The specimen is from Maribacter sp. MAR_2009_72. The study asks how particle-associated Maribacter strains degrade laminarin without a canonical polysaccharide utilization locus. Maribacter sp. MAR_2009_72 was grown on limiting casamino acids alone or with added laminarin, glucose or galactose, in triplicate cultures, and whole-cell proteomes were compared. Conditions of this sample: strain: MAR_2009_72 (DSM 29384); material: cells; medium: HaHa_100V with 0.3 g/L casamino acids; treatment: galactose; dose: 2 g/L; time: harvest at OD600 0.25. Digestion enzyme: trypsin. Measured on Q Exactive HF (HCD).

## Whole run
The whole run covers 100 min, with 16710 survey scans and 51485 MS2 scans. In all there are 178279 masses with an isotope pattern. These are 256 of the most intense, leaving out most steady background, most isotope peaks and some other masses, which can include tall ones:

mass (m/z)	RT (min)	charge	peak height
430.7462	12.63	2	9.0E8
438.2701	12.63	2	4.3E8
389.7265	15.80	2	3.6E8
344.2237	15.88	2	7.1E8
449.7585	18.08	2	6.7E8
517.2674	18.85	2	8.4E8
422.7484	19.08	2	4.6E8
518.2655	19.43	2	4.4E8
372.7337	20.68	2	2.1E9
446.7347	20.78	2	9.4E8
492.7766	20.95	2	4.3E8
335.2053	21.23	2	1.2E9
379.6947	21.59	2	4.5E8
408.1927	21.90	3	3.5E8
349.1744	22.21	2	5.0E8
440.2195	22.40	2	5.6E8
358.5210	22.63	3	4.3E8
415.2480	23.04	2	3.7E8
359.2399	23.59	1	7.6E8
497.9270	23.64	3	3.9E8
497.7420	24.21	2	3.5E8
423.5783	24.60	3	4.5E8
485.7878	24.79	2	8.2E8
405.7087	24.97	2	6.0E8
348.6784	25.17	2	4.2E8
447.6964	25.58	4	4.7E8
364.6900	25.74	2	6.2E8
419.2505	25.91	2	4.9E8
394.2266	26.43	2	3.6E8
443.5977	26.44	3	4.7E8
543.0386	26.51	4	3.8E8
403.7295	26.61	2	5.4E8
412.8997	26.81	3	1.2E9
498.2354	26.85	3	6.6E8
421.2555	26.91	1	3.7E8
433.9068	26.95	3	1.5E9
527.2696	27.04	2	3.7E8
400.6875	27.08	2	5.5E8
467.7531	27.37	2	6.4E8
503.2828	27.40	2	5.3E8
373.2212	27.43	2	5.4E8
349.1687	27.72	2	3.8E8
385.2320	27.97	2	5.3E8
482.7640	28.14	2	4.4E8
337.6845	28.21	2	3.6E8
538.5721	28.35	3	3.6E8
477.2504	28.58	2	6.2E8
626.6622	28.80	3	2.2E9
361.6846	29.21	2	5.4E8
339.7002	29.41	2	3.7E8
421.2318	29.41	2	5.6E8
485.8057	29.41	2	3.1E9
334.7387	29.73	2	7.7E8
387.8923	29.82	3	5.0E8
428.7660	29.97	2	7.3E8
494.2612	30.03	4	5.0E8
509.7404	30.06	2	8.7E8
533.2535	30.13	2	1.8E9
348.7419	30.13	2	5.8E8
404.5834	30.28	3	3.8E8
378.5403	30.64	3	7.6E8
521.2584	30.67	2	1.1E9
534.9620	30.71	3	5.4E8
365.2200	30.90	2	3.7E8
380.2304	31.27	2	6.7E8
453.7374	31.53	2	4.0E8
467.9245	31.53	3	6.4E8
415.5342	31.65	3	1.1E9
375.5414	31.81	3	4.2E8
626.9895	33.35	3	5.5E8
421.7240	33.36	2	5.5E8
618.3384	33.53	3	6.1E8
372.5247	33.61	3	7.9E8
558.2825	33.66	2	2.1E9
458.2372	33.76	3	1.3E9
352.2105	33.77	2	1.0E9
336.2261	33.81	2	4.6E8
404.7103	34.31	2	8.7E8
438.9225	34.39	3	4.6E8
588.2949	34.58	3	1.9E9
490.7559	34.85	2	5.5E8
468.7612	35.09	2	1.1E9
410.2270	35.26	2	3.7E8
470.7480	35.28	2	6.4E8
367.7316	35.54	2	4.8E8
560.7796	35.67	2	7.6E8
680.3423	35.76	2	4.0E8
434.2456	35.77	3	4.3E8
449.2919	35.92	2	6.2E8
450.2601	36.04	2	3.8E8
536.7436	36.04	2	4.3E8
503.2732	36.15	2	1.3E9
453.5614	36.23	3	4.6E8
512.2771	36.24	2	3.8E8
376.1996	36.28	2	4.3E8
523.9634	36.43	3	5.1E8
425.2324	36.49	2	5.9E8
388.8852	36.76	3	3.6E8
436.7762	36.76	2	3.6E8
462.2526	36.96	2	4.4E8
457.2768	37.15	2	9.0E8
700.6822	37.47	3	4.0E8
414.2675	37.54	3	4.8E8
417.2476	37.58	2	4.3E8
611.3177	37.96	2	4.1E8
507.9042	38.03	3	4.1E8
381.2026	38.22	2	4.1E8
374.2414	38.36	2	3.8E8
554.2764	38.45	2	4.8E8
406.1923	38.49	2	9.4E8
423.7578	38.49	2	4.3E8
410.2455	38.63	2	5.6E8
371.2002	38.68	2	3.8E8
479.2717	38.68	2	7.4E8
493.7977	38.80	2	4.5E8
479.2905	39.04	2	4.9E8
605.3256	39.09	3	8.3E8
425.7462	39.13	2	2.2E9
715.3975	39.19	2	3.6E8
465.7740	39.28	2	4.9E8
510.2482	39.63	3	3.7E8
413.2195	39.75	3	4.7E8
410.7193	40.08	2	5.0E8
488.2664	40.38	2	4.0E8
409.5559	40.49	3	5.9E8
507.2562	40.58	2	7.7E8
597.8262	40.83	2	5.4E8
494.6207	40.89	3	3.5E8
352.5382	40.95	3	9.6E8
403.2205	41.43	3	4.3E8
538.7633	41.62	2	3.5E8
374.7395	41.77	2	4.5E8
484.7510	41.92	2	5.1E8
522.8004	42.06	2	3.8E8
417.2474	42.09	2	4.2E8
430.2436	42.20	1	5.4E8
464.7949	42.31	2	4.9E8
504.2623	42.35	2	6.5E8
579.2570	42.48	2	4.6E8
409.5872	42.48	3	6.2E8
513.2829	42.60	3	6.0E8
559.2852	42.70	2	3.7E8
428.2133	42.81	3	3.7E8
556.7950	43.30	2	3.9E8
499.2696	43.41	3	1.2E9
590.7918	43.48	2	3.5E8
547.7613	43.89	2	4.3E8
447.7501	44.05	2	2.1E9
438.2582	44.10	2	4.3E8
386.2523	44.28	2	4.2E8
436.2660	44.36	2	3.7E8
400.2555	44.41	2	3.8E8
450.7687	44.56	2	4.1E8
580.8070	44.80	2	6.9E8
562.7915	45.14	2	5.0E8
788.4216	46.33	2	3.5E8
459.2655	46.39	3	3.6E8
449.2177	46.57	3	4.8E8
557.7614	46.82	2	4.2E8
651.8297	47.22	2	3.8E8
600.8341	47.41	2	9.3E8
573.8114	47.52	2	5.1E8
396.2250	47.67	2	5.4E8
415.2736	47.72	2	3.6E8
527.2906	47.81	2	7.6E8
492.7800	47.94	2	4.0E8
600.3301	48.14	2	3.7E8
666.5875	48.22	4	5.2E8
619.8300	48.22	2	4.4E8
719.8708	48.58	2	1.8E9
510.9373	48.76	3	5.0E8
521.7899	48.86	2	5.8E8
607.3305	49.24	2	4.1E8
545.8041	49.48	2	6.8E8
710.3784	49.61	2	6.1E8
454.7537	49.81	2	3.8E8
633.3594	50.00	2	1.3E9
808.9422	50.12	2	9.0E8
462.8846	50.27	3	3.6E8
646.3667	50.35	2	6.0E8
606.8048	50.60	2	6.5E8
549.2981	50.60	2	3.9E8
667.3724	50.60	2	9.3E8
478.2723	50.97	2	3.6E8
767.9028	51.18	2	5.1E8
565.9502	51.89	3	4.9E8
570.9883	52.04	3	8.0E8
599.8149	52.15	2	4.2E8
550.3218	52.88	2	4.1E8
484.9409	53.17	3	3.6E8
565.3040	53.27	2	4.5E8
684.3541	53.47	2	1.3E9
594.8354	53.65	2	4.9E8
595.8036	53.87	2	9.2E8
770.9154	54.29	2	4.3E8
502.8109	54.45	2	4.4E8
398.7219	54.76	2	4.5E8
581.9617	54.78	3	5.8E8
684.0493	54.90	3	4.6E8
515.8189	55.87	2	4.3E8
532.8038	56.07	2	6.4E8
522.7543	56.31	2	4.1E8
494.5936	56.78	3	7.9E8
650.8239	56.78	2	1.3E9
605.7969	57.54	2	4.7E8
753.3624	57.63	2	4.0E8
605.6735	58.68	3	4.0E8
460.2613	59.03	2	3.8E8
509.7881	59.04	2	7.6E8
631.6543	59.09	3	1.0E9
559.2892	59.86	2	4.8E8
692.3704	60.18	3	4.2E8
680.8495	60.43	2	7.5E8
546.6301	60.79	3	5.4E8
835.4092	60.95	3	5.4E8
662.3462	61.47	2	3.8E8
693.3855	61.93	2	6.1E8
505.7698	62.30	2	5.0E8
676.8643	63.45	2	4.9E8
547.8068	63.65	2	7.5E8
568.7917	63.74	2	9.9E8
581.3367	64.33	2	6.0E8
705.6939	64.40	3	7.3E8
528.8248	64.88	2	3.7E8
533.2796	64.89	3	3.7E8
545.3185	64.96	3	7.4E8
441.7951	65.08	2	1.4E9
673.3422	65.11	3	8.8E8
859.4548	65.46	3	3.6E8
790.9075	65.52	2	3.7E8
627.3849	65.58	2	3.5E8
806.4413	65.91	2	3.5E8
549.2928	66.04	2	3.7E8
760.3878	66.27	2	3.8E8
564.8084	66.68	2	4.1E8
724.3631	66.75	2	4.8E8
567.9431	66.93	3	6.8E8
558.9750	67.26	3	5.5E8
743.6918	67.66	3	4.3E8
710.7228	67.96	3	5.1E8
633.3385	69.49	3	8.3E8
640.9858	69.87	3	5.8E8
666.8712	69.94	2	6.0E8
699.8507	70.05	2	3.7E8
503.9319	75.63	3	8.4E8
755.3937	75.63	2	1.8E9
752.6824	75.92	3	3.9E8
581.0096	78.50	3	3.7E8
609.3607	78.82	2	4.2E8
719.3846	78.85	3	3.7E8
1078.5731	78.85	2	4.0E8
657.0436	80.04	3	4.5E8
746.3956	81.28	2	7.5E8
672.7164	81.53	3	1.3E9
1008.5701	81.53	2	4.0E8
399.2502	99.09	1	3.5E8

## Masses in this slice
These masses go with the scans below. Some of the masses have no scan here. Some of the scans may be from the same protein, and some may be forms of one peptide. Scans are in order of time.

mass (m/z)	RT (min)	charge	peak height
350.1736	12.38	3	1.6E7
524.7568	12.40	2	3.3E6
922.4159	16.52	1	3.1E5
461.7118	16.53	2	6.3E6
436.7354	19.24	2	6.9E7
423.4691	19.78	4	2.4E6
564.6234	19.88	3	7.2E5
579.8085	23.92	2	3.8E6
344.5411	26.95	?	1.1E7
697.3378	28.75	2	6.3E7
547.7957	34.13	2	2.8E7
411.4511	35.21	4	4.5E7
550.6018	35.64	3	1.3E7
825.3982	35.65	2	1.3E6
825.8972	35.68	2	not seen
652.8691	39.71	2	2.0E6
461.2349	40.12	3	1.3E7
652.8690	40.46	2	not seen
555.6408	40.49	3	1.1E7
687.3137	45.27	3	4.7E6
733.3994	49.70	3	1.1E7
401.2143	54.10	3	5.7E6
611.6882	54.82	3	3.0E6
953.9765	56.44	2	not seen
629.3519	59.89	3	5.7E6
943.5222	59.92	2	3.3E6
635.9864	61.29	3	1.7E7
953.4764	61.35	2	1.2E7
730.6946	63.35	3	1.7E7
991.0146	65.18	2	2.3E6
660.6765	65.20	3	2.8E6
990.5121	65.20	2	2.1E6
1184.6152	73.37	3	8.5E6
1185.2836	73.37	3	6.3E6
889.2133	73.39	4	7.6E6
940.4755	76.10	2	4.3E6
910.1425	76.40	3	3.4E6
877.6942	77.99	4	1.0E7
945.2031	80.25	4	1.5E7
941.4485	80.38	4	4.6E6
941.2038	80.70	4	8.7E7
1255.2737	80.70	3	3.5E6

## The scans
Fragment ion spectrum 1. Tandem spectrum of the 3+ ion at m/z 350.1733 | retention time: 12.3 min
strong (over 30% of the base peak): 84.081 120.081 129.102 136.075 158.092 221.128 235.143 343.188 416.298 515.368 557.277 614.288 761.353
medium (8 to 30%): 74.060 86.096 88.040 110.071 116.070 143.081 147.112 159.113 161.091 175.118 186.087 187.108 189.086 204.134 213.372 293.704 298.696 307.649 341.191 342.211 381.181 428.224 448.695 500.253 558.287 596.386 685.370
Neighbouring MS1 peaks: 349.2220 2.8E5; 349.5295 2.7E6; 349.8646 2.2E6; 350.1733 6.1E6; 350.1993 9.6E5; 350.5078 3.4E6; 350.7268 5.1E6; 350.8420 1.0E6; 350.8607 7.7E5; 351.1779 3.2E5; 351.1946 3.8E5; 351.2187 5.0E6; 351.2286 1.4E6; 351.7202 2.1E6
Candidates, best first:
  VSTFGESHGK - confident
Fragment assignments: y1-H2O = 129.102, imm(K-NH3) = 84.081, y6 = 614.288, imm(F) = 120.081, y7 = 761.353, y7++ = 381.181, a2 = 159.113, imm(H) = 110.071, y1++ = 74.060, y4 = 428.224, y3 = 341.191, b2 = 187.108, y1 = 147.112, y6++ = 307.649, y2 = 204.134

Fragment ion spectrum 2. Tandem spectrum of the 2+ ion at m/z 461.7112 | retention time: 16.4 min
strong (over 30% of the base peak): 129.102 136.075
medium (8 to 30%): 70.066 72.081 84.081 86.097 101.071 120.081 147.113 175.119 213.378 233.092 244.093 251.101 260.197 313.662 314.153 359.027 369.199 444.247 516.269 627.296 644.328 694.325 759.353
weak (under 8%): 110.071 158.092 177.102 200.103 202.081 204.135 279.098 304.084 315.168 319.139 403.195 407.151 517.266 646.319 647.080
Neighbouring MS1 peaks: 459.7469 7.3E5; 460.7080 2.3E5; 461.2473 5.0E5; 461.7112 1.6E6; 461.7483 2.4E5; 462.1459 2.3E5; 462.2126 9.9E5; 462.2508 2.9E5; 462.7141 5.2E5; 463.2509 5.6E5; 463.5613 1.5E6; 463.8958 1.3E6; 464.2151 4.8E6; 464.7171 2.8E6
Candidates, best first:
  YDQFGHR - confident
Fragment assignments: imm(Y) = 136.075, y4 = 516.269, imm(Q) = 101.071, y5-NH3++ = 314.153, y3 = 369.199, y1 = 175.119, y5 = 644.328, imm(F) = 120.081, y6 = 759.353, y5-NH3 = 627.296, a2 = 251.101, internal DQ = 244.093, b2 = 279.098, imm(H) = 110.071, b3 = 407.151, y1-NH3 = 158.092

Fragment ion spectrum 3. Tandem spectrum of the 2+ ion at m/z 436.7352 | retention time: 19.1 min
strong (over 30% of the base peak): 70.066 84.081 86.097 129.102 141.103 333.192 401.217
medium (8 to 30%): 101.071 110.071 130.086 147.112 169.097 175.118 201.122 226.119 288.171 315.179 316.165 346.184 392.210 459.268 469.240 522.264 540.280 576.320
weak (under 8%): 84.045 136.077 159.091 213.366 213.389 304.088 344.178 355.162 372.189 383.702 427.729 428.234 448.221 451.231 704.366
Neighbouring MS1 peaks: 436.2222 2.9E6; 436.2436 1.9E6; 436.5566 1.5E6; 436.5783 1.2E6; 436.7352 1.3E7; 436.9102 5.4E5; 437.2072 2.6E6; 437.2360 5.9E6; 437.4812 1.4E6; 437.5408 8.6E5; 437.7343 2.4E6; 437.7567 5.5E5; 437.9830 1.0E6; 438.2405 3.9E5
Candidates, best first:
  APQKDWK - confident
Fragment assignments: y2 = 333.192, imm(P) = 70.066, y6++ = 401.217, y1-H2O = 129.102, imm(K-NH3) = 84.081, a2 = 141.103, internal PQKD = 469.240, y1 = 147.112, y6-H2O++ = 392.210, b5 = 540.280, imm(Q) = 101.071, internal PQ = 226.119, b2 = 169.097, y2-NH3 = 316.165, y1-NH3 = 130.086, b5-H2O = 522.264, y4 = 576.320, y2-H2O = 315.179, b6-NH3++ = 355.162, y5-NH3++ = 344.178, y5 = 704.366, imm(Q-NH3) = 84.045, p-H2O++ 13C = 428.234, p-H2O++ = 427.729, internal QKD = 372.189, imm(W) = 159.091, y3 = 448.221

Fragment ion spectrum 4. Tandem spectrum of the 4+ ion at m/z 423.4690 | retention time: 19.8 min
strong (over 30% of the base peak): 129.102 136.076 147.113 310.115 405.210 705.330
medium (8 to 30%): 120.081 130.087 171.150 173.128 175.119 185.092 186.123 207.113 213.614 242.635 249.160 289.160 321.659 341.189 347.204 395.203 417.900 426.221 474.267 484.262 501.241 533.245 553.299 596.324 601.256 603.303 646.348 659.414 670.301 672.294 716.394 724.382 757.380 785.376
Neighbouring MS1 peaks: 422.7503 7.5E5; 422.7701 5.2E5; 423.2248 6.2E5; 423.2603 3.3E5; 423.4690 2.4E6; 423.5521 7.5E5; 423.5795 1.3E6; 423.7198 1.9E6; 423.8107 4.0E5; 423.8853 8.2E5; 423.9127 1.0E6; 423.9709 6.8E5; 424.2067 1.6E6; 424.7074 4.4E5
Candidates, best first:
  FRNDHPSIGAGIHNR - confident
Fragment assignments: b4 = 533.245, b5 = 670.301, y3 = 426.221, y7 = 724.382, y1 = 175.119, y3++ = 213.614, imm(F) = 120.081, y2 = 289.160, y10+++ = 341.189, y5 = 596.324
Likely co-fragmented peptide: DRVDDALHATR/3 at m/z 423.55, with y3 = 347.204, y4 = 484.262, b5 = 601.256, b6 = 672.294, b7 = 785.376

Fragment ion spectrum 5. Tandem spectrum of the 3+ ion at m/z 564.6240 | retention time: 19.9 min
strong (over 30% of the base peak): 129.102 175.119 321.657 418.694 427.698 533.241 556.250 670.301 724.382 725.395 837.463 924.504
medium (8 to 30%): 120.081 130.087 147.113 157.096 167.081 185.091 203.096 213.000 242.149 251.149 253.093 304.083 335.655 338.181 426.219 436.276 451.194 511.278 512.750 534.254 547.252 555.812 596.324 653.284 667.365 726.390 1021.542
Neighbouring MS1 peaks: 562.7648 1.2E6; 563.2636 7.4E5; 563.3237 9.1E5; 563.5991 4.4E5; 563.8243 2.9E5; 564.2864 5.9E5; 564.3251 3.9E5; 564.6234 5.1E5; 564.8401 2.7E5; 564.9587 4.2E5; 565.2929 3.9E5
Candidates, best first:
  FRNDHPSIGAGIHNR as its M+1 isotope - confident
Fragment assignments: b5 = 670.301, y7 = 724.382, b4 = 533.241, b7-H2O++ = 418.694, y1 = 175.119, b7++ = 427.698, y8 = 837.463, y9 = 924.504, y10++ = 511.278, y5 = 596.324, b5++ = 335.655, y3 = 426.219, internal PS = 185.091, internal IH = 251.149, internal DH = 253.093, y6 = 667.365, b5-NH3 = 653.284, y10 = 1021.542, b9++ = 512.750, internal IGA = 242.149, imm(F) = 120.081, internal PS-CO = 157.096, internal PS-H2O = 167.081

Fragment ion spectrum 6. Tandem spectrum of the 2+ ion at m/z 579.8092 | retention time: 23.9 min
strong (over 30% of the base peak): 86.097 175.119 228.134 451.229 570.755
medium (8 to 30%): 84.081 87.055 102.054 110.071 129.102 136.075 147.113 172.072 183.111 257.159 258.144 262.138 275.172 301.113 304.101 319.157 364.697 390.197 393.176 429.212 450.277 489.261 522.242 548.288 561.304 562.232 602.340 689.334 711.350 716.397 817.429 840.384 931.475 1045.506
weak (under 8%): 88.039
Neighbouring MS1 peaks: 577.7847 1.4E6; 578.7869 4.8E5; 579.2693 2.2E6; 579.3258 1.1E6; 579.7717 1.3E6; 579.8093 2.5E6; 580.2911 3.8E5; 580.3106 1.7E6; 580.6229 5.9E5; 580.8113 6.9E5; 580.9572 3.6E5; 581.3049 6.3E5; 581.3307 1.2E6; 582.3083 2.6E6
Candidates, best first:
  INNTNLVDQK - confident
Protein: Repeat domain-containing protein (SAMN05192545_3837, A0ABY0V007, Maribacter dokdonensis)
Fragment assignments: imm(L/I) = 86.097, b2 = 228.134, y3 = 390.197, y8 = 931.475, y2 = 275.172, y1-H2O = 129.102, y2-NH3 = 258.144, y6 = 716.397, y1 = 147.113, y4 = 489.261, imm(N) = 87.055, y7 = 817.429, imm(K-NH3) = 84.081, y5 = 602.340, y2-H2O = 257.159, imm(D) = 88.039

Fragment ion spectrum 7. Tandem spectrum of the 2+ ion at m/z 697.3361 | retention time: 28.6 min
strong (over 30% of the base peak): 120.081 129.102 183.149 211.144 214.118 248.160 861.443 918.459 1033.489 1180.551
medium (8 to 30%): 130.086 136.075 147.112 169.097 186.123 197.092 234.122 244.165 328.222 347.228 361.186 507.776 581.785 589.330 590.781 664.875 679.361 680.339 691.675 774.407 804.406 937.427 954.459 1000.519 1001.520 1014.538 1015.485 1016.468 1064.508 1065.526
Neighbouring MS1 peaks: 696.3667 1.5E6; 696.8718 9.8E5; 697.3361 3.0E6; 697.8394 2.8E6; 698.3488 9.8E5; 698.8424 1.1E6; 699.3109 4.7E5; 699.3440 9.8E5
Candidates, best first: not identified

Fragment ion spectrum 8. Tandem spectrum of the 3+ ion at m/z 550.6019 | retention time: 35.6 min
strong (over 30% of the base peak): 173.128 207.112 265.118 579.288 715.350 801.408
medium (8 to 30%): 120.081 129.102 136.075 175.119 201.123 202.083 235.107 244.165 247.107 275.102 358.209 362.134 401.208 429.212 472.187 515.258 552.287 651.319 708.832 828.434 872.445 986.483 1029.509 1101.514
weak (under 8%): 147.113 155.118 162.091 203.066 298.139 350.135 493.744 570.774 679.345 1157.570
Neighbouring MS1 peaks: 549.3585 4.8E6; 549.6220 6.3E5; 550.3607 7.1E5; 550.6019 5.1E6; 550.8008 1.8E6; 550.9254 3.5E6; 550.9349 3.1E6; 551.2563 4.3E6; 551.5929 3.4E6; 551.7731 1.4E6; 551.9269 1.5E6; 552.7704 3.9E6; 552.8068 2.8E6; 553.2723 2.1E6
Candidates, best first:
  EYSIGASNIYGHNPK - confident
Protein: Sortilin N-terminal domain-containing protein (SAMN05192545_1397, A0ABY0UCD3, Maribacter dokdonensis)
Fragment assignments: y6 = 715.350, y11++ = 579.288, a2 = 265.118, imm(Y) = 136.075, y5 = 552.287, y1-H2O = 129.102, y9++ = 515.258, y3 = 358.209, b3-H2O = 362.134, y7 = 828.434, y2 = 244.165, b2-H2O = 275.102, y9 = 1029.509, y11-NH3++ = 570.774, y1 = 147.113, y11 = 1157.570, y13++ = 679.345

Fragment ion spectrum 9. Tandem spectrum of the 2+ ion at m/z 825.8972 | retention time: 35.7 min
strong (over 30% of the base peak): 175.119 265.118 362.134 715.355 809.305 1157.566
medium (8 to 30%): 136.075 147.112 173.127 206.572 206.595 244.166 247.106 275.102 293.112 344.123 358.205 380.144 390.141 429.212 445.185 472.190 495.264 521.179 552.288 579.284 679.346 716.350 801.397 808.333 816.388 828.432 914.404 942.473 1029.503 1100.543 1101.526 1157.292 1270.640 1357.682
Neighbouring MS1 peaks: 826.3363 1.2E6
Candidates, best first:
  EYSIGASNIYGHNPK as its M+1 isotope - confident
Protein: Sortilin N-terminal domain-containing protein (SAMN05192545_1397, A0ABY0UCD3, Maribacter dokdonensis)
Fragment assignments: y11 = 1157.566, b3-H2O = 362.134, a2 = 265.118, y6 = 715.355, y9 = 1029.503, b3 = 380.144, y5 = 552.288, y2 = 244.166, b2-H2O = 275.102, y10 = 1100.543, b2 = 293.112, y13 = 1357.682, y3 = 358.205, y12 = 1270.640, p-H2O++ = 816.388, y8 = 942.473, y11++ = 579.284, y13++ = 679.346, imm(Y) = 136.075, y7 = 828.432, internal YGHN = 472.190, y1 = 147.112, y4 = 495.264

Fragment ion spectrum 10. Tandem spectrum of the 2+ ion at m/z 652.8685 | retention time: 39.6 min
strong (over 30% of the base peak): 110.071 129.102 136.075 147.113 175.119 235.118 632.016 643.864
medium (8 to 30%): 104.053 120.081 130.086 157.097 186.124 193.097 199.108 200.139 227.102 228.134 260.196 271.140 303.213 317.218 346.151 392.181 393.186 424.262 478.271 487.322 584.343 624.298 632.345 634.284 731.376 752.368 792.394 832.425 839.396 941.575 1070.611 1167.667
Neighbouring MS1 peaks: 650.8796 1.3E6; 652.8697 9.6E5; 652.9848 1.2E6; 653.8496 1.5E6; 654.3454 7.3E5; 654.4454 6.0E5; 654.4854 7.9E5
Candidates, best first:
  HPEGNIAVGLGLK - confident
Fragment assignments: y1-H2O = 129.102, imm(H) = 110.071, p-H2O++ = 643.864, y1 = 147.113, b2 = 235.118, y2 = 260.196, y10 = 941.575, y12++ = 584.343, y5 = 487.322, internal AVG = 228.134, y12 = 1167.667, y1-NH3 = 130.086, b3-H2O = 346.151, y11 = 1070.611, y3 = 317.218

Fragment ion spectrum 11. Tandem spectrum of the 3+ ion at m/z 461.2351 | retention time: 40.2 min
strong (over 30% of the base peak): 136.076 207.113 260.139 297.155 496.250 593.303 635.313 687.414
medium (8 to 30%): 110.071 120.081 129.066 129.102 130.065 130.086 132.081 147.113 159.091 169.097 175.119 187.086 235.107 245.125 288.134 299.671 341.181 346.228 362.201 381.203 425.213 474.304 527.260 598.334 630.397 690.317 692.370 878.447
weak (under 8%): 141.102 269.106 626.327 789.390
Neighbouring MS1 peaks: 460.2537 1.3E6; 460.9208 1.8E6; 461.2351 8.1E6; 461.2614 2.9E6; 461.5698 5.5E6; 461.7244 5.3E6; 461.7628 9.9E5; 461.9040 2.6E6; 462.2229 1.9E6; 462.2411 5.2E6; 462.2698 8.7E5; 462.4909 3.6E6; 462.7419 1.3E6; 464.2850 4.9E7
Candidates, best first:
  YPDKWVPAYSR - confident
Fragment assignments: y5 = 593.303, imm(Y) = 136.076, internal AY-CO = 207.113, y5++ = 297.155, y4 = 496.250, y3 = 425.213, y1 = 175.119, internal PDK = 341.181, internal PDKW = 527.260, internal AY = 235.107, imm(W) = 159.091, internal PA = 169.097, y7 = 878.447, b5 = 690.317, y6 = 692.370, y2-NH3 = 245.125, internal PDKWV = 626.327, internal PA-CO = 141.102, b6 = 789.390

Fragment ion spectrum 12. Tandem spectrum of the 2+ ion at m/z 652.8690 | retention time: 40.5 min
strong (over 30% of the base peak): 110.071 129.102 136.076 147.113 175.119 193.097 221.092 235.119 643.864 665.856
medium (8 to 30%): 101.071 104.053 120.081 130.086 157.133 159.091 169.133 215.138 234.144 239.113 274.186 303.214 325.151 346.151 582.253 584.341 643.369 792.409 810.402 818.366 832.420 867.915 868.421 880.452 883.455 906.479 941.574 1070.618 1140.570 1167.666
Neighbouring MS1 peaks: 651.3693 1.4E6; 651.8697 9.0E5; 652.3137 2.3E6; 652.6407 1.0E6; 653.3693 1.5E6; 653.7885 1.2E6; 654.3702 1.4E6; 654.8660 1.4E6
The same precursor as scan 10. The peaks in common include scan 10's b2, y1, y10, y11, y12 and y12++.
Candidates, best first:
  HPEGNIAVGLGLK - fairly confident
Fragment assignments: imm(H) = 110.071, p-H2O++ = 643.864, y1-H2O = 129.102, y1 = 147.113, b2 = 235.119, y12++ = 584.341, y1-NH3 = 130.086, y10 = 941.574, y11 = 1070.618, b3-H2O = 346.151, y12 = 1167.666

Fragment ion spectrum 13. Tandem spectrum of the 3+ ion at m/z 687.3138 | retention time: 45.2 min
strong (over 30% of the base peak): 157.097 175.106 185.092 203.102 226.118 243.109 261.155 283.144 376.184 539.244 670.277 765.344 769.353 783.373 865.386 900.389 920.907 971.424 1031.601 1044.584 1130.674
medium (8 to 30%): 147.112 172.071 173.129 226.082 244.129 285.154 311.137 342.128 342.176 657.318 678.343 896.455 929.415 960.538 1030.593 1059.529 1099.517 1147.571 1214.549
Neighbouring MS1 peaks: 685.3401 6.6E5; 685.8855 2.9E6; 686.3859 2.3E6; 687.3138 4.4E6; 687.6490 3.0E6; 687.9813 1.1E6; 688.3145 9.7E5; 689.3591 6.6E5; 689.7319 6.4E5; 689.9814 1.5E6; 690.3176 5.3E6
Candidates, best first:
  TTQGETEVDKAMVMYDNK - confident
Fragment assignments: y2 = 261.155, a2 = 175.106, y5 = 670.277, y15++ = 865.386, y8 = 971.424, y6 = 769.353, b2 = 203.102, y4 = 539.244, y16-NH3++ = 920.907, b2-H2O = 185.092, y7 = 900.389, y3 = 376.184, y1 = 147.112, y2-NH3 = 244.129, y10 = 1214.549, y9 = 1099.517, y11++ = 657.318, y16++ = 929.415

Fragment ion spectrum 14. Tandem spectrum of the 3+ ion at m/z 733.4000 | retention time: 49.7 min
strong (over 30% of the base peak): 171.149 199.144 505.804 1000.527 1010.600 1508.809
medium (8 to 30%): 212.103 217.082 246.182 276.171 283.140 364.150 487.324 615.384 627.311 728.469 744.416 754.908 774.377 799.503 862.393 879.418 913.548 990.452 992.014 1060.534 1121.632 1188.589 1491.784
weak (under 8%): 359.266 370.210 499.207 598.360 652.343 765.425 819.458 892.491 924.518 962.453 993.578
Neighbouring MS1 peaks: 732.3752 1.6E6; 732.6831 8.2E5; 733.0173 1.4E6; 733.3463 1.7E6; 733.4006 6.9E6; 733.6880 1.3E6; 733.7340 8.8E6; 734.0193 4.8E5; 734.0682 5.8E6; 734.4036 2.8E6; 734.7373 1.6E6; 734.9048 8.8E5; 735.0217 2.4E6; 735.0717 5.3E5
Candidates, best first:
  VVSEFKPTGDQPNAIQQLVK - confident
Fragment assignments: a2 = 171.149, y9 = 1010.600, b2 = 199.144, y9++ = 505.804, y18++ = 1000.527, y14 = 1508.809, internal FK = 276.171, y7 = 799.503, y5 = 615.384, y6 = 728.469, y8 = 913.548, b11 = 1188.589, internal SE = 217.082, y10-NH3 = 1121.632, internal PN = 212.103, internal PNA = 283.140, internal SEF = 364.150, y14++ = 754.908, b10 = 1060.534, y18-NH3++ = 992.014, y2 = 246.182, y14-NH3 = 1491.784, y4 = 487.324, y16++ = 892.491, y5-NH3 = 598.360, internal PNAIQQ = 652.343, y3 = 359.266, y9-NH3 = 993.578, internal IQQ = 370.210

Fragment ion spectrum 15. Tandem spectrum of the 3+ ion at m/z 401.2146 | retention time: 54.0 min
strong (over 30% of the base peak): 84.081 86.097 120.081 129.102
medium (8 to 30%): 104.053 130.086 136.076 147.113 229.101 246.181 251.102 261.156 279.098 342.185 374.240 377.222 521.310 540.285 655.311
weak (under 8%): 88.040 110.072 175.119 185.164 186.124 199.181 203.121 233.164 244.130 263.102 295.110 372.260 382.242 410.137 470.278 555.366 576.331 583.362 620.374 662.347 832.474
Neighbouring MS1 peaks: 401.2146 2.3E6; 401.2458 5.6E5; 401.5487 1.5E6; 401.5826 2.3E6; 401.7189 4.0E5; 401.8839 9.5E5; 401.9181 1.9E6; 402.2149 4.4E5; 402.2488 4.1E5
Candidates, best first: no reliable match
Seems to contain ions of: KIPMLVFINK/3 at m/z 401.58, with y1 = 147.113, y2 = 261.156, y3 = 374.240, b4 = 470.278, y4 = 521.310, b5 = 583.362, y5 = 620.374

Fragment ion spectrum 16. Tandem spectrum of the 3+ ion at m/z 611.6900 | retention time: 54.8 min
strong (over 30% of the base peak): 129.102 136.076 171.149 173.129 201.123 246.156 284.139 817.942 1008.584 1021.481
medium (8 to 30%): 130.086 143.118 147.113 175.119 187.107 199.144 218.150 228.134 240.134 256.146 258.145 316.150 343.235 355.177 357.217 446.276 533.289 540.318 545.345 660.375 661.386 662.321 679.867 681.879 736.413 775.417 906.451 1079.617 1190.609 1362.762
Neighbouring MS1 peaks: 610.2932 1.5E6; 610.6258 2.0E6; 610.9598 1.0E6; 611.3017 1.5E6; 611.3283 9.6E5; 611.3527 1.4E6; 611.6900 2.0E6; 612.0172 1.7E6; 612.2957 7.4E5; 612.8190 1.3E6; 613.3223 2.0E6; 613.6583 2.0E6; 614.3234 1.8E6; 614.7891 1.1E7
Candidates, best first: no confident match

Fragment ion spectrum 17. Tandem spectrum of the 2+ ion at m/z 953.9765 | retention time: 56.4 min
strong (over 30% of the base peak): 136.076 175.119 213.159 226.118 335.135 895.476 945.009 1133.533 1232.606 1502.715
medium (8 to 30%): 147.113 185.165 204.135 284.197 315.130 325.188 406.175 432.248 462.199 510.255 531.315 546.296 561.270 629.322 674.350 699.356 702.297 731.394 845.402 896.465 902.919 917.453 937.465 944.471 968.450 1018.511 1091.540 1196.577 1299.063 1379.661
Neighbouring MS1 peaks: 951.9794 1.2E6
Candidates, best first:
  LVAENFVDTADAEVVEGK as its M+1 isotope - confident
Fragment assignments: y11 = 1133.533, y12 = 1232.606, b2 = 213.159, a2 = 185.165, y10 = 1018.511, y4 = 432.248, internal AEN = 315.130, y9 = 917.453, b3 = 284.197, y2 = 204.135, b6 = 674.350, b5-NH3 = 510.255, y13 = 1379.661, y1 = 147.113, p-H2O++ = 944.471, internal AENF = 462.199, y5 = 531.315, y7 = 731.394

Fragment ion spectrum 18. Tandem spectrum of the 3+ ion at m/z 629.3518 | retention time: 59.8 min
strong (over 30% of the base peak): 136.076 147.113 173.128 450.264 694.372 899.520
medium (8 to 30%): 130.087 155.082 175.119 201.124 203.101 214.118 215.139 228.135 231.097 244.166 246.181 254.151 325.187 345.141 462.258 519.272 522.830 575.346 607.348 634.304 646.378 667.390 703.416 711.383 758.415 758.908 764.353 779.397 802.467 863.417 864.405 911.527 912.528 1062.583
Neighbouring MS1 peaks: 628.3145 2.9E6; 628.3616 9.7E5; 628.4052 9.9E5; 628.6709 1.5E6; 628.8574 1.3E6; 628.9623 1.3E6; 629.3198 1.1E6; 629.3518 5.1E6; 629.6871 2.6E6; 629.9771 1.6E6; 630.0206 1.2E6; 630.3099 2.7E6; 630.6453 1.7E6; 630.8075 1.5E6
Candidates, best first:
  VQNALQGIYPGVAISVEK - confident
Fragment assignments: imm(Y) = 136.076, y9 = 899.520, internal IS-CO = 173.128, y9++ = 450.264, y1 = 147.113, y8 = 802.467, y6 = 646.378, b7 = 711.383, internal IS = 201.124, y4 = 462.258, y10 = 1062.583, internal PGVA = 325.187, internal PGV = 254.151, y1-NH3 = 130.087, internal PG = 155.082, b2 = 228.135, y5 = 575.346

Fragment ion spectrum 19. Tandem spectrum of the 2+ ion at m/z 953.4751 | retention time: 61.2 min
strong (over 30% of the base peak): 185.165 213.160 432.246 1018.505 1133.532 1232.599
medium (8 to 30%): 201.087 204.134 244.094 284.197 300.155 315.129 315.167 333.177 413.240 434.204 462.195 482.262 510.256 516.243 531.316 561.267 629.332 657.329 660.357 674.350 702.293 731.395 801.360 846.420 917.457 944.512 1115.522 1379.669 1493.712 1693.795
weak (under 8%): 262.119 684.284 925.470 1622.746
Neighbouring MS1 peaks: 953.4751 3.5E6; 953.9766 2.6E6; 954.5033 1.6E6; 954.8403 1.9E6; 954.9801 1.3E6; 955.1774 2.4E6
Candidates, best first:
  LVAENFVDTADAEVVEGK - confident
Fragment assignments: y11 = 1133.532, y12 = 1232.599, b2 = 213.160, a2 = 185.165, y10 = 1018.505, y4 = 432.246, y13 = 1379.669, b3 = 284.197, y14 = 1493.712, y2 = 204.134, y7 = 731.395, y9 = 917.457, y3 = 333.177, internal AEN = 315.129, y5 = 531.316, y8 = 846.420, internal AE = 201.087, b5-NH3 = 510.256, b6 = 674.350, y3-H2O = 315.167, b6-NH3 = 657.329, internal AENF = 462.195, y16 = 1693.795, y6 = 660.357, y11-H2O = 1115.522, internal VAE = 300.155, internal EN = 244.094, b4 = 413.240, y15 = 1622.746, internal NF = 262.119

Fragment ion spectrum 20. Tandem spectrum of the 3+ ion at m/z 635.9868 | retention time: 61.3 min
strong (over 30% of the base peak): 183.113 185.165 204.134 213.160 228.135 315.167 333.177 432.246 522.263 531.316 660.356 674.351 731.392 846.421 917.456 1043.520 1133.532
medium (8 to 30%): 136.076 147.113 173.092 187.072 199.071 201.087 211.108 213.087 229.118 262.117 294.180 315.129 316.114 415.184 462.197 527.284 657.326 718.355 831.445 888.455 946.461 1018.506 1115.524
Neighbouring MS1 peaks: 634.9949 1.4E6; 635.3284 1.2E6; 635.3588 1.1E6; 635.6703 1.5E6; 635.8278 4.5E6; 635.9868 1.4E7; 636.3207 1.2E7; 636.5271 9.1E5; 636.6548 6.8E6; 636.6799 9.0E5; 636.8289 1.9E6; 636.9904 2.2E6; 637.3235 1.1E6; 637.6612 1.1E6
The same neutral mass as scan 19, in a different charge state and at about the same time. Recurring here: that scan's y4, y5, y6, y7, y8, y9, y10 and y11.
Candidates, best first:
  LVAENFVDTADAEVVEGK - confident
Fragment assignments: y8 = 846.421, a2 = 185.165, y4 = 432.246, y2 = 204.134, b2 = 213.160, y3 = 333.177, y5 = 531.316, b6 = 674.351, y6 = 660.356, y7 = 731.392, y11 = 1133.532, y3-H2O = 315.167, y9 = 917.456, internal AE = 201.087, internal AEN = 315.129, internal AD = 187.072, y1 = 147.113, y11-H2O = 1115.524, b6-NH3 = 657.326, internal DAE = 316.114, internal DAEV = 415.184, internal EV-H2O = 211.108, y10 = 1018.506, internal TA = 173.092, b5 = 527.284, internal AENF = 462.197, internal EV = 229.118, b8 = 888.455, internal NF = 262.117
Likely co-fragmented peptide: LNPDINFYFK/2 at m/z 635.83, with b2 = 228.135, y2 = 294.180, y5 = 718.355, y6 = 831.445, y7 = 946.461, y8 = 1043.520

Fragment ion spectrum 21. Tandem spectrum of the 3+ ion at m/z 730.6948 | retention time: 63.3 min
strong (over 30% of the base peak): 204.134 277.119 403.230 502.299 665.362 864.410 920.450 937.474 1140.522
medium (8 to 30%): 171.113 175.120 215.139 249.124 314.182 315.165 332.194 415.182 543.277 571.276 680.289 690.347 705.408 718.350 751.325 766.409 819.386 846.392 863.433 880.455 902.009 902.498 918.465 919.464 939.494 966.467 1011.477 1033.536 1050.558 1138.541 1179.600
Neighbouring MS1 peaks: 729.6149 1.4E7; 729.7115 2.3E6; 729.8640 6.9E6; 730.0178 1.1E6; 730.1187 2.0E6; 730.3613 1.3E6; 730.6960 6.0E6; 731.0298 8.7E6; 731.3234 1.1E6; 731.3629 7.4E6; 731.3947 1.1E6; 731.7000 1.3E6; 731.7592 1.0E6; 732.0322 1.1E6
Candidates, best first:
  SSFKDDALFELGNTYVAQGK - confident
Fragment assignments: b8 = 864.410, y9 = 937.474, y4 = 403.230, b10 = 1140.522, y6 = 665.362, y9-NH3 = 920.450, y5 = 502.299, y2 = 204.134, internal FE = 277.119, b7 = 751.325, b9 = 1011.477, y8 = 880.455, y9-H2O = 919.464, y10 = 1050.558, y3 = 332.194, y7 = 766.409, y3-NH3 = 315.165, y10-NH3 = 1033.536, y3-H2O = 314.182, y8-NH3 = 863.433, internal LG = 171.113, b8-H2O = 846.392, internal FE-CO = 249.124, y11 = 1179.600, b6 = 680.289, internal DDAL = 415.182

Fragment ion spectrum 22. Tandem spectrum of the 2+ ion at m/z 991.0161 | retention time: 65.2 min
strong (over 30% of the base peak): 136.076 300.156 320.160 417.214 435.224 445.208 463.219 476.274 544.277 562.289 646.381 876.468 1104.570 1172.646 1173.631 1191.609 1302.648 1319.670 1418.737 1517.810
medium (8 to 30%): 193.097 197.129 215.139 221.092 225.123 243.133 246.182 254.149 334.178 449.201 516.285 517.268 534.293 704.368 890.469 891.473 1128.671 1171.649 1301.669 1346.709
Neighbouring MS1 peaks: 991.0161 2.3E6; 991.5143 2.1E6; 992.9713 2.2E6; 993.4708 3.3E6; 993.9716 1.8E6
Candidates, best first:
  ELGYVVQSLDTEGITEVK as its M+1 isotope - confident
Fragment assignments: y11 = 1191.609, y13 = 1418.737, imm(Y) = 136.076, y12-NH3 = 1302.648, y12 = 1319.670, b4-H2O = 445.208, y14 = 1517.810, a4 = 435.224, b3 = 300.156, y8 = 876.468, y4 = 476.274, b5 = 562.289, b4 = 463.219, b10 = 1104.570, b5-H2O = 544.277, internal GYV = 320.160, y6 = 646.381, b2-H2O = 225.123, a5 = 534.293, b2 = 243.133, internal GY-CO = 193.097, y12-H2O = 1301.669, a2 = 215.139, y2 = 246.182, internal LGY = 334.178, internal GY = 221.092

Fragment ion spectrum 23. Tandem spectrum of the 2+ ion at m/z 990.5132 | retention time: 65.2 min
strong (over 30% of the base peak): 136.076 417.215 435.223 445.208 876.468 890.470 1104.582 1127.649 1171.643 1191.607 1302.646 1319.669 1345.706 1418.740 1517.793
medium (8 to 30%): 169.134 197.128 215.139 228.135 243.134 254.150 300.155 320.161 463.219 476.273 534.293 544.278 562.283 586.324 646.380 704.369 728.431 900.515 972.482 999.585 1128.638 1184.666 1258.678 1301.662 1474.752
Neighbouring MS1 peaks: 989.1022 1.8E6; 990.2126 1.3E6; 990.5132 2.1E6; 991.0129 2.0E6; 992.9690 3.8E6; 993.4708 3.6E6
Candidates, best first:
  ELGYVVQSLDTEGITEVK - confident
Fragment assignments: y13 = 1418.740, y11 = 1191.607, imm(Y) = 136.076, y12 = 1319.669, y12-NH3 = 1302.646, y8 = 876.468, b4-H2O = 445.208, y14 = 1517.793, y10 = 1104.582, a4 = 435.223, b4 = 463.219, y6 = 646.380, y4 = 476.273, b3 = 300.155, b5-H2O = 544.278, a5 = 534.293, b5 = 562.283, internal GYV = 320.161, a2 = 215.139, b2 = 243.134, internal VQ = 228.135, y12-H2O = 1301.662
Likely co-fragmented peptide: KATVTGAVTAVQGPVLESSPAISVSNSLAGR/3 at m/z 989.87, with y7 = 704.369, b8 = 728.431, y9 = 890.470, b10 = 900.515, b11 = 999.585, b12 = 1127.649, y12 = 1171.643, b13 = 1184.666, y13 = 1258.678, y14 = 1345.706, y15 = 1474.752

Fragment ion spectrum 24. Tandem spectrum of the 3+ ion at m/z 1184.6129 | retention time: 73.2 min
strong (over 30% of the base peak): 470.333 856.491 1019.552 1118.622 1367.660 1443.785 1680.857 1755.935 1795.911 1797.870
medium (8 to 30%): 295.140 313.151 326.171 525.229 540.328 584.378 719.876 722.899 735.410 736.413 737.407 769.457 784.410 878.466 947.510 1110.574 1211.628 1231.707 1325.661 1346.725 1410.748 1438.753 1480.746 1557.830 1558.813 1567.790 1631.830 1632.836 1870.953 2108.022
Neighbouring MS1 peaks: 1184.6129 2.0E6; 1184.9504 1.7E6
Candidates, best first:
  GLVNRPFYYTNIELDPTNPDIVYSNANPLLK as its M+1 isotope - confident
Protein: Sortilin N-terminal domain-containing protein (SAMN05192545_1397, A0ABY0UCD3, Maribacter dokdonensis)
Fragment assignments: b15 = 1795.911, y13 = 1443.785, y9 = 1019.552, y10 = 1118.622, b14 = 1680.857, y16 = 1755.935, y4 = 470.333, y8 = 856.491, b13 = 1567.790, internal PTN = 313.151, y16++ = 878.466, b11 = 1325.661, y28-NH3++ = 1632.836, b8 = 947.510, internal LDP = 326.171, y11 = 1231.707, b9 = 1110.574, internal PTN-H2O = 295.140, b5 = 540.328, b12++ = 719.876, b12 = 1438.753, y5 = 584.378, b10 = 1211.628, y7 = 769.457, y14 = 1557.830, a12 = 1410.748, b18 = 2108.022, y17 = 1870.953, b13++ = 784.410, internal PTNPD = 525.229, y12 = 1346.725

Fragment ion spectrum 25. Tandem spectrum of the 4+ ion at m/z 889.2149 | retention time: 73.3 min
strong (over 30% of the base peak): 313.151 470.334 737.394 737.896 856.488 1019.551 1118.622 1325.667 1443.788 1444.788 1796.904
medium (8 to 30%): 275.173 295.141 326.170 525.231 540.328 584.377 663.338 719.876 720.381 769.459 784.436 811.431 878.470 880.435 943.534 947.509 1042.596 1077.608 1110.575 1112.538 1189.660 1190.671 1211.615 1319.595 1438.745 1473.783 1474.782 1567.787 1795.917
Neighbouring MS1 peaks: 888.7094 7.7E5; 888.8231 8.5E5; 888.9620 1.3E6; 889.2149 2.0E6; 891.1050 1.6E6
Candidates, best first:
  GLVNRPFYYTNIELDPTNPDIVYSNANPLLK as its M+3 isotope - confident
Protein: Sortilin N-terminal domain-containing protein (SAMN05192545_1397, A0ABY0UCD3, Maribacter dokdonensis)
Fragment assignments: y9 = 1019.551, y8 = 856.488, y4 = 470.334, y10 = 1118.622, y13 13C = 1444.788, b11 = 1325.667, internal PTN = 313.151, y13 = 1443.788, b8 = 947.509, b9 = 1110.575, b15 = 1795.917, y7 = 769.459, internal PTNPD = 525.231, b12++ 13C = 720.381, b10 = 1211.615, internal PTN-H2O = 295.141, b5 = 540.328, y5 = 584.377, internal LDP = 326.170, b12 = 1438.745, b13 = 1567.787, b12++ = 719.876, b11++ = 663.338, y16++ = 878.470

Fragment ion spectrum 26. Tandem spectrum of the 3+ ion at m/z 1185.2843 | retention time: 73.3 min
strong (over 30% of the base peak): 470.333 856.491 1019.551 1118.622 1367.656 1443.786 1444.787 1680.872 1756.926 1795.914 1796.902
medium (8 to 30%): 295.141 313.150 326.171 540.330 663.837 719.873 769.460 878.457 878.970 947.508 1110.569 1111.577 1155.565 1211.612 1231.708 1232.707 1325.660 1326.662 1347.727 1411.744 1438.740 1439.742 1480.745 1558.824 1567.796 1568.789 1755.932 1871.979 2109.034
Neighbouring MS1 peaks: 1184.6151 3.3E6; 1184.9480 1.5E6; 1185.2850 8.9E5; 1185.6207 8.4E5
Candidates, best first:
  GLVNRPFYYTNIELDPTNPDIVYSNANPLLK as its M+3 isotope - leaning
  GLVNRPFYYTNIELDPTN[+0.9840]PDIVYSNANPLLK as its M+2 isotope - doubtful
Protein: Sortilin N-terminal domain-containing protein (SAMN05192545_1397, A0ABY0UCD3, Maribacter dokdonensis)
Fragment assignments, taking the likeliest candidate: b15 13C = 1796.902, y13 13C = 1444.787, y13 = 1443.786, b15 = 1795.914, y9 = 1019.551, y10 = 1118.622, y4 = 470.333, y16 13C = 1756.926, b14 = 1680.872, y8 = 856.491, b13 13C = 1568.789, internal PTN = 313.150, b13 = 1567.796, y16 = 1755.932, b11 13C = 1326.662, b11 = 1325.660, b8 = 947.508, internal PTN-H2O = 295.141, b12 13C = 1439.742, internal LDP = 326.171, y11 13C = 1232.707, y11 = 1231.708, b9 13C = 1111.577, b9 = 1110.569, y16++ = 878.457, b12 = 1438.740, b5 = 540.330, y7 = 769.460, b12++ = 719.873, b10 = 1211.612

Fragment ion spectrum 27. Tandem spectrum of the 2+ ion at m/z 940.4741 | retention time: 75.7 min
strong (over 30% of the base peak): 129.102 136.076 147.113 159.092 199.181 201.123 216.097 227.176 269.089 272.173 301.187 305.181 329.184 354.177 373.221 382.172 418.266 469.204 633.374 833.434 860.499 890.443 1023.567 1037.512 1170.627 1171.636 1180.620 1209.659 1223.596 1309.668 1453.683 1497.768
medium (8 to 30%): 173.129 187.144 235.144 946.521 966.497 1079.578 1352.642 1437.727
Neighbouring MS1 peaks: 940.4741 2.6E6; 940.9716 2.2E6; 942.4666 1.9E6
Candidates, best first:
  LLAETEWFDDEIIGTK - confident
Fragment assignments: y9 = 1037.512, y10 = 1223.596, b2 = 227.176, a2 = 199.181, y1-H2O = 129.102, y8 = 890.443, imm(W) = 159.092, y12 = 1453.683, y1 = 147.113, y3 = 305.181, y4 = 418.266, y11 = 1352.642

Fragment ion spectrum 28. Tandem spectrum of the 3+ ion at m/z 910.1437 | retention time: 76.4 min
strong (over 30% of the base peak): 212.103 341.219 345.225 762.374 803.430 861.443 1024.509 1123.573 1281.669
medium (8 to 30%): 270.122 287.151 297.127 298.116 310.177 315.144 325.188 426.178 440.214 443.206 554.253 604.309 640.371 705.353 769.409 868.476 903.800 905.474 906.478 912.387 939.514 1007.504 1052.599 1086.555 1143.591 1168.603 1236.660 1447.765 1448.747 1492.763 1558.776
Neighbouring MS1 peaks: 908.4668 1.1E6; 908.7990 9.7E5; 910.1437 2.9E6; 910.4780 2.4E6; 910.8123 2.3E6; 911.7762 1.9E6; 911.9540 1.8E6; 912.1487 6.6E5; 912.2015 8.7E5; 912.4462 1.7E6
Candidates, best first:
  TPSIGAIEVAINDPNIVYVGTGSDGLR - fairly confident
  TPSIGAIEVALNDPNIVYVGTGSDGLR - doubtful
Protein: Sortilin N-terminal domain-containing protein (SAMN05192545_1397, A0ABY0UCD3, Maribacter dokdonensis)
Fragment assignments, taking the likeliest candidate: y10 = 1024.509, y8 = 762.374, y11 = 1123.573, y9 = 861.443, b13 = 1281.669, internal PN = 212.103, y3 = 345.225, b10 = 939.514, b9 = 868.476, internal PNI = 325.188, y7 = 705.353, b11 = 1052.599, b8 = 769.409, y6 = 604.309, b7 = 640.371, b15 = 1492.763, y14 = 1447.765, internal INDP = 440.214, y12 = 1236.660

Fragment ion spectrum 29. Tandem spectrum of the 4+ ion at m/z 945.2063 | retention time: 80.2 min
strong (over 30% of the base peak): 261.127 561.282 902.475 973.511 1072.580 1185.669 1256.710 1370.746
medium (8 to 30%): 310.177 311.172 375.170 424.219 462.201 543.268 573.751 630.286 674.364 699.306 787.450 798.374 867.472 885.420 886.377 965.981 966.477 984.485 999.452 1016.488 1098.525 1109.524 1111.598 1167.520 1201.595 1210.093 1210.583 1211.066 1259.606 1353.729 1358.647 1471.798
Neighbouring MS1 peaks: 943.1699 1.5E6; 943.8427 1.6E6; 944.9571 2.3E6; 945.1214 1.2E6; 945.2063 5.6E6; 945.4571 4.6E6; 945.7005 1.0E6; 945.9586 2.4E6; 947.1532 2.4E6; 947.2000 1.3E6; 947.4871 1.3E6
Candidates, best first:
  M[+15.9949]LNSVDDFAHLVGGSWTTDNETNALVADLLHNYK as its M+1 isotope - confident
Fragment assignments: y8 = 973.511, y9 = 1072.580, b2 = 261.127, y10 = 1185.669, y4 = 561.282, y7 = 902.475, y12 = 1370.746, y11 = 1256.710, y13 = 1471.798, y6 = 787.450, y3 = 424.219, b3 = 375.170, y33+++ = 1210.583, y5 = 674.364, y23++ = 1259.606, b10++ = 573.751, y22++ = 1210.093, y17++ 13C = 966.477, b12 = 1358.647, b3-CH4SO = 311.172, y18++ = 1016.488, y12-NH3 = 1353.729, b5-H2O = 543.268, b4 = 462.201, b11++ = 630.286, y2 = 310.177, y17++ = 965.981

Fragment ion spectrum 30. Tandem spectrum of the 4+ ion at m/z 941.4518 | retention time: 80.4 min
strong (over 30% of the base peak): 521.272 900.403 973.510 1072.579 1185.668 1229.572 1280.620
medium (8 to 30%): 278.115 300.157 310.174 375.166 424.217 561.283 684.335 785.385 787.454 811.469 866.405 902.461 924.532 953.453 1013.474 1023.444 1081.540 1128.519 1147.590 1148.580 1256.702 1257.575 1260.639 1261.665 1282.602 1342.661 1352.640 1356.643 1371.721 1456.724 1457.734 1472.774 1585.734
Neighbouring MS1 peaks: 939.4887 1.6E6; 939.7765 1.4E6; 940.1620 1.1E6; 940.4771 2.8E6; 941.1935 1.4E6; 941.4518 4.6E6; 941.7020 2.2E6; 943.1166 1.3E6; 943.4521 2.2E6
Candidates, best first:
  MLNSVDDFAHLVGGSWTTDNETN[+0.9840]ALVADLLHNYK as its M+1 isotope - fairly confident
Fragment assignments: y8 = 973.510, y9 = 1072.579, y10 = 1185.668, y12 = 1371.721, internal SWT = 375.166, y4 = 561.283, y13 = 1472.774, y7 = 902.461, y11 = 1256.702, y3 = 424.217, y2 = 310.174, y6 = 787.454, b12 = 1342.661, internal N[+0.9840]AL = 300.157

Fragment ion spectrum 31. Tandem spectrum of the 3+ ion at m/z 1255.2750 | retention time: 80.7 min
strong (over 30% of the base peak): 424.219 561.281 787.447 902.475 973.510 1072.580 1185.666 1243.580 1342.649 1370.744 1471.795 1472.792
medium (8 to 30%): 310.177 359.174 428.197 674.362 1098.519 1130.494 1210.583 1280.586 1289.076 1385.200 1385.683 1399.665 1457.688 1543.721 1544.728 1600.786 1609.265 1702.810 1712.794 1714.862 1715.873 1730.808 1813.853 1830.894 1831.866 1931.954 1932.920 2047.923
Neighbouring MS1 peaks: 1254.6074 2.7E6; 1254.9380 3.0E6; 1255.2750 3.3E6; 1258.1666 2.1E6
Candidates, best first:
  MLNSVDDFAHLVGGSWTTDN[+0.9840]ETNALVADLLHNYK as its M+2 isotope - fairly confident
  MLNSVDDFAHLVGGSWTTDNETN[+0.9840]ALVADLLHNYK as its M+2 isotope - doubtful
Fragment assignments, taking the likeliest candidate: y8 = 973.510, y9 = 1072.580, y4 = 561.281, b12 = 1342.649, y10 = 1185.666, y6 = 787.447, y13 13C = 1472.792, y13 = 1471.795, y12 = 1370.744, y7 = 902.475, y3 = 424.219, b11 = 1243.580, y5 = 674.362, b10 = 1130.494, y15 = 1715.873, b3 = 359.174, b29++ = 1544.728, y16 = 1830.894, y17 = 1931.954, b24++ = 1289.076, b15 = 1543.721, b4-H2O = 428.197, y29++ = 1609.265, y22++ = 1210.583, b16-NH3 = 1712.794, b13 = 1399.665, y2 = 310.177

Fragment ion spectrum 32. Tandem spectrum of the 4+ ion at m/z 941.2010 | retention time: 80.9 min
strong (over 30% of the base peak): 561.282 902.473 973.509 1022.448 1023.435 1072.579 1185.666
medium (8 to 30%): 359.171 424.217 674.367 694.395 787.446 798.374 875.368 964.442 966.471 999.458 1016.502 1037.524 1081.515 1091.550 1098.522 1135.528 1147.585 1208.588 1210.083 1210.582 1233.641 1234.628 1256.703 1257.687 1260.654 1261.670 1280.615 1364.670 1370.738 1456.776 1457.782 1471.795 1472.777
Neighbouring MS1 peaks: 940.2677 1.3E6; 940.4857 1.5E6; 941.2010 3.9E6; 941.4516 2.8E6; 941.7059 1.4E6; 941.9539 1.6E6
Candidates, best first:
  MLNSVDDFAHLVGGSWTTDNETNALVADLLHNYK as its M+1 isotope - tentative
  MLNSVDDFAHLVGGSWTTDN[+0.9840]ETNALVADLLHNYK - doubtful
  MLN[+0.9840]SVDDFAHLVGGSWTTDNETNALVADLLHNYK - doubtful
  MLNSVDDFAHLVGGSWTTDNETN[+0.9840]ALVADLLHNYK - doubtful
Fragment assignments, taking the likeliest candidate: y8 = 973.509, y9 = 1072.579, y10 = 1185.666, y4 = 561.282, y7 = 902.473, y13 = 1471.795, y6 = 787.446, y12 = 1370.738, y33+++ = 1210.582, y11 = 1256.703, y3 = 424.217, b3 = 359.171, y18++ = 1016.502, y5 = 674.367, y22++ = 1210.083

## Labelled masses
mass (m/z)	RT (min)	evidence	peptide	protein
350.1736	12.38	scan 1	VSTFGESHGK	-
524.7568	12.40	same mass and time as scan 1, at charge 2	VSTFGESHGK	-
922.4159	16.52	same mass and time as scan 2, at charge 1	YDQFGHR	-
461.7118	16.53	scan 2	YDQFGHR	-
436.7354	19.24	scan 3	APQKDWK	-
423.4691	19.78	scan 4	FRNDHPSIGAGIHNR	-
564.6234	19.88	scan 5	FRNDHPSIGAGIHNR as its M+1 isotope	-
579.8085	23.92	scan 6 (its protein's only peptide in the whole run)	INNTNLVDQK	Repeat domain-containing protein (A0ABY0V007) (rests on one peptide)
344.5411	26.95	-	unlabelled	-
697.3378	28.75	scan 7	unlabelled	-
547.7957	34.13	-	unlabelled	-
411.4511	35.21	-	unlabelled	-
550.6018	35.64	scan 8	EYSIGASNIYGHNPK	Sortilin N-terminal domain-containing protein (A0ABY0UCD3)
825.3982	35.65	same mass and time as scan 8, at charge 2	EYSIGASNIYGHNPK	Sortilin N-terminal domain-containing protein (A0ABY0UCD3)
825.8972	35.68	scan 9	EYSIGASNIYGHNPK as its M+1 isotope	Sortilin N-terminal domain-containing protein (A0ABY0UCD3)
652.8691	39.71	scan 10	HPEGNIAVGLGLK	-
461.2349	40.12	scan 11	YPDKWVPAYSR	-
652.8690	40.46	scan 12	HPEGNIAVGLGLK	-
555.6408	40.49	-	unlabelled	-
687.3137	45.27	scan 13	TTQGETEVDKAMVMYDNK	-
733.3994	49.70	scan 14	VVSEFKPTGDQPNAIQQLVK	-
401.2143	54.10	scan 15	unlabelled	-
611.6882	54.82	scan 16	unlabelled	-
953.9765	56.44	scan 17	LVAENFVDTADAEVVEGK as its M+1 isotope	-
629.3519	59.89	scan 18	VQNALQGIYPGVAISVEK	-
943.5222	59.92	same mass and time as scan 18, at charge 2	VQNALQGIYPGVAISVEK	-
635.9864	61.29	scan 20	LVAENFVDTADAEVVEGK	-
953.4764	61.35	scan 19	LVAENFVDTADAEVVEGK	-
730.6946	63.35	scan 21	SSFKDDALFELGNTYVAQGK	-
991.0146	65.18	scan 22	ELGYVVQSLDTEGITEVK as its M+1 isotope	-
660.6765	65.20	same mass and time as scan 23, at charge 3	ELGYVVQSLDTEGITEVK	-
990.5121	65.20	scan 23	ELGYVVQSLDTEGITEVK	-
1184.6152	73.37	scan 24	GLVNRPFYYTNIELDPTNPDIVYSNANPLLK as its M+1 isotope	Sortilin N-terminal domain-containing protein (A0ABY0UCD3)
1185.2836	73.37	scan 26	GLVNRPFYYTNIELDPTNPDIVYSNANPLLK as its M+3 isotope (uncertain)	Sortilin N-terminal domain-containing protein (A0ABY0UCD3)
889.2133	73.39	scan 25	GLVNRPFYYTNIELDPTNPDIVYSNANPLLK as its M+3 isotope	Sortilin N-terminal domain-containing protein (A0ABY0UCD3)
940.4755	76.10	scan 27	LLAETEWFDDEIIGTK	-
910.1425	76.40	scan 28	TPSIGAIEVAINDPNIVYVGTGSDGLR	Sortilin N-terminal domain-containing protein (A0ABY0UCD3)
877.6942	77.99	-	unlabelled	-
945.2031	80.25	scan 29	M[+15.9949]LNSVDDFAHLVGGSWTTDNETNALVADLLHNYK as its M+1 isotope	-
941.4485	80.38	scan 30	MLNSVDDFAHLVGGSWTTDNETN[+0.9840]ALVADLLHNYK as its M+1 isotope	-
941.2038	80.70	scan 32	MLNSVDDFAHLVGGSWTTDNETNALVADLLHNYK as its M+1 isotope (uncertain)	-
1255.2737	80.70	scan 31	MLNSVDDFAHLVGGSWTTDN[+0.9840]ETNALVADLLHNYK as its M+2 isotope	-

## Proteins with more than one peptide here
- Scans 8, 9, 24, 25, 26 and 28: 3 peptides of Sortilin N-terminal domain-containing protein (SAMN05192545_1397, A0ABY0UCD3, Maribacter dokdonensis). These scans cover residues 83-109, 297-327 and 470-484 of its 998 residues.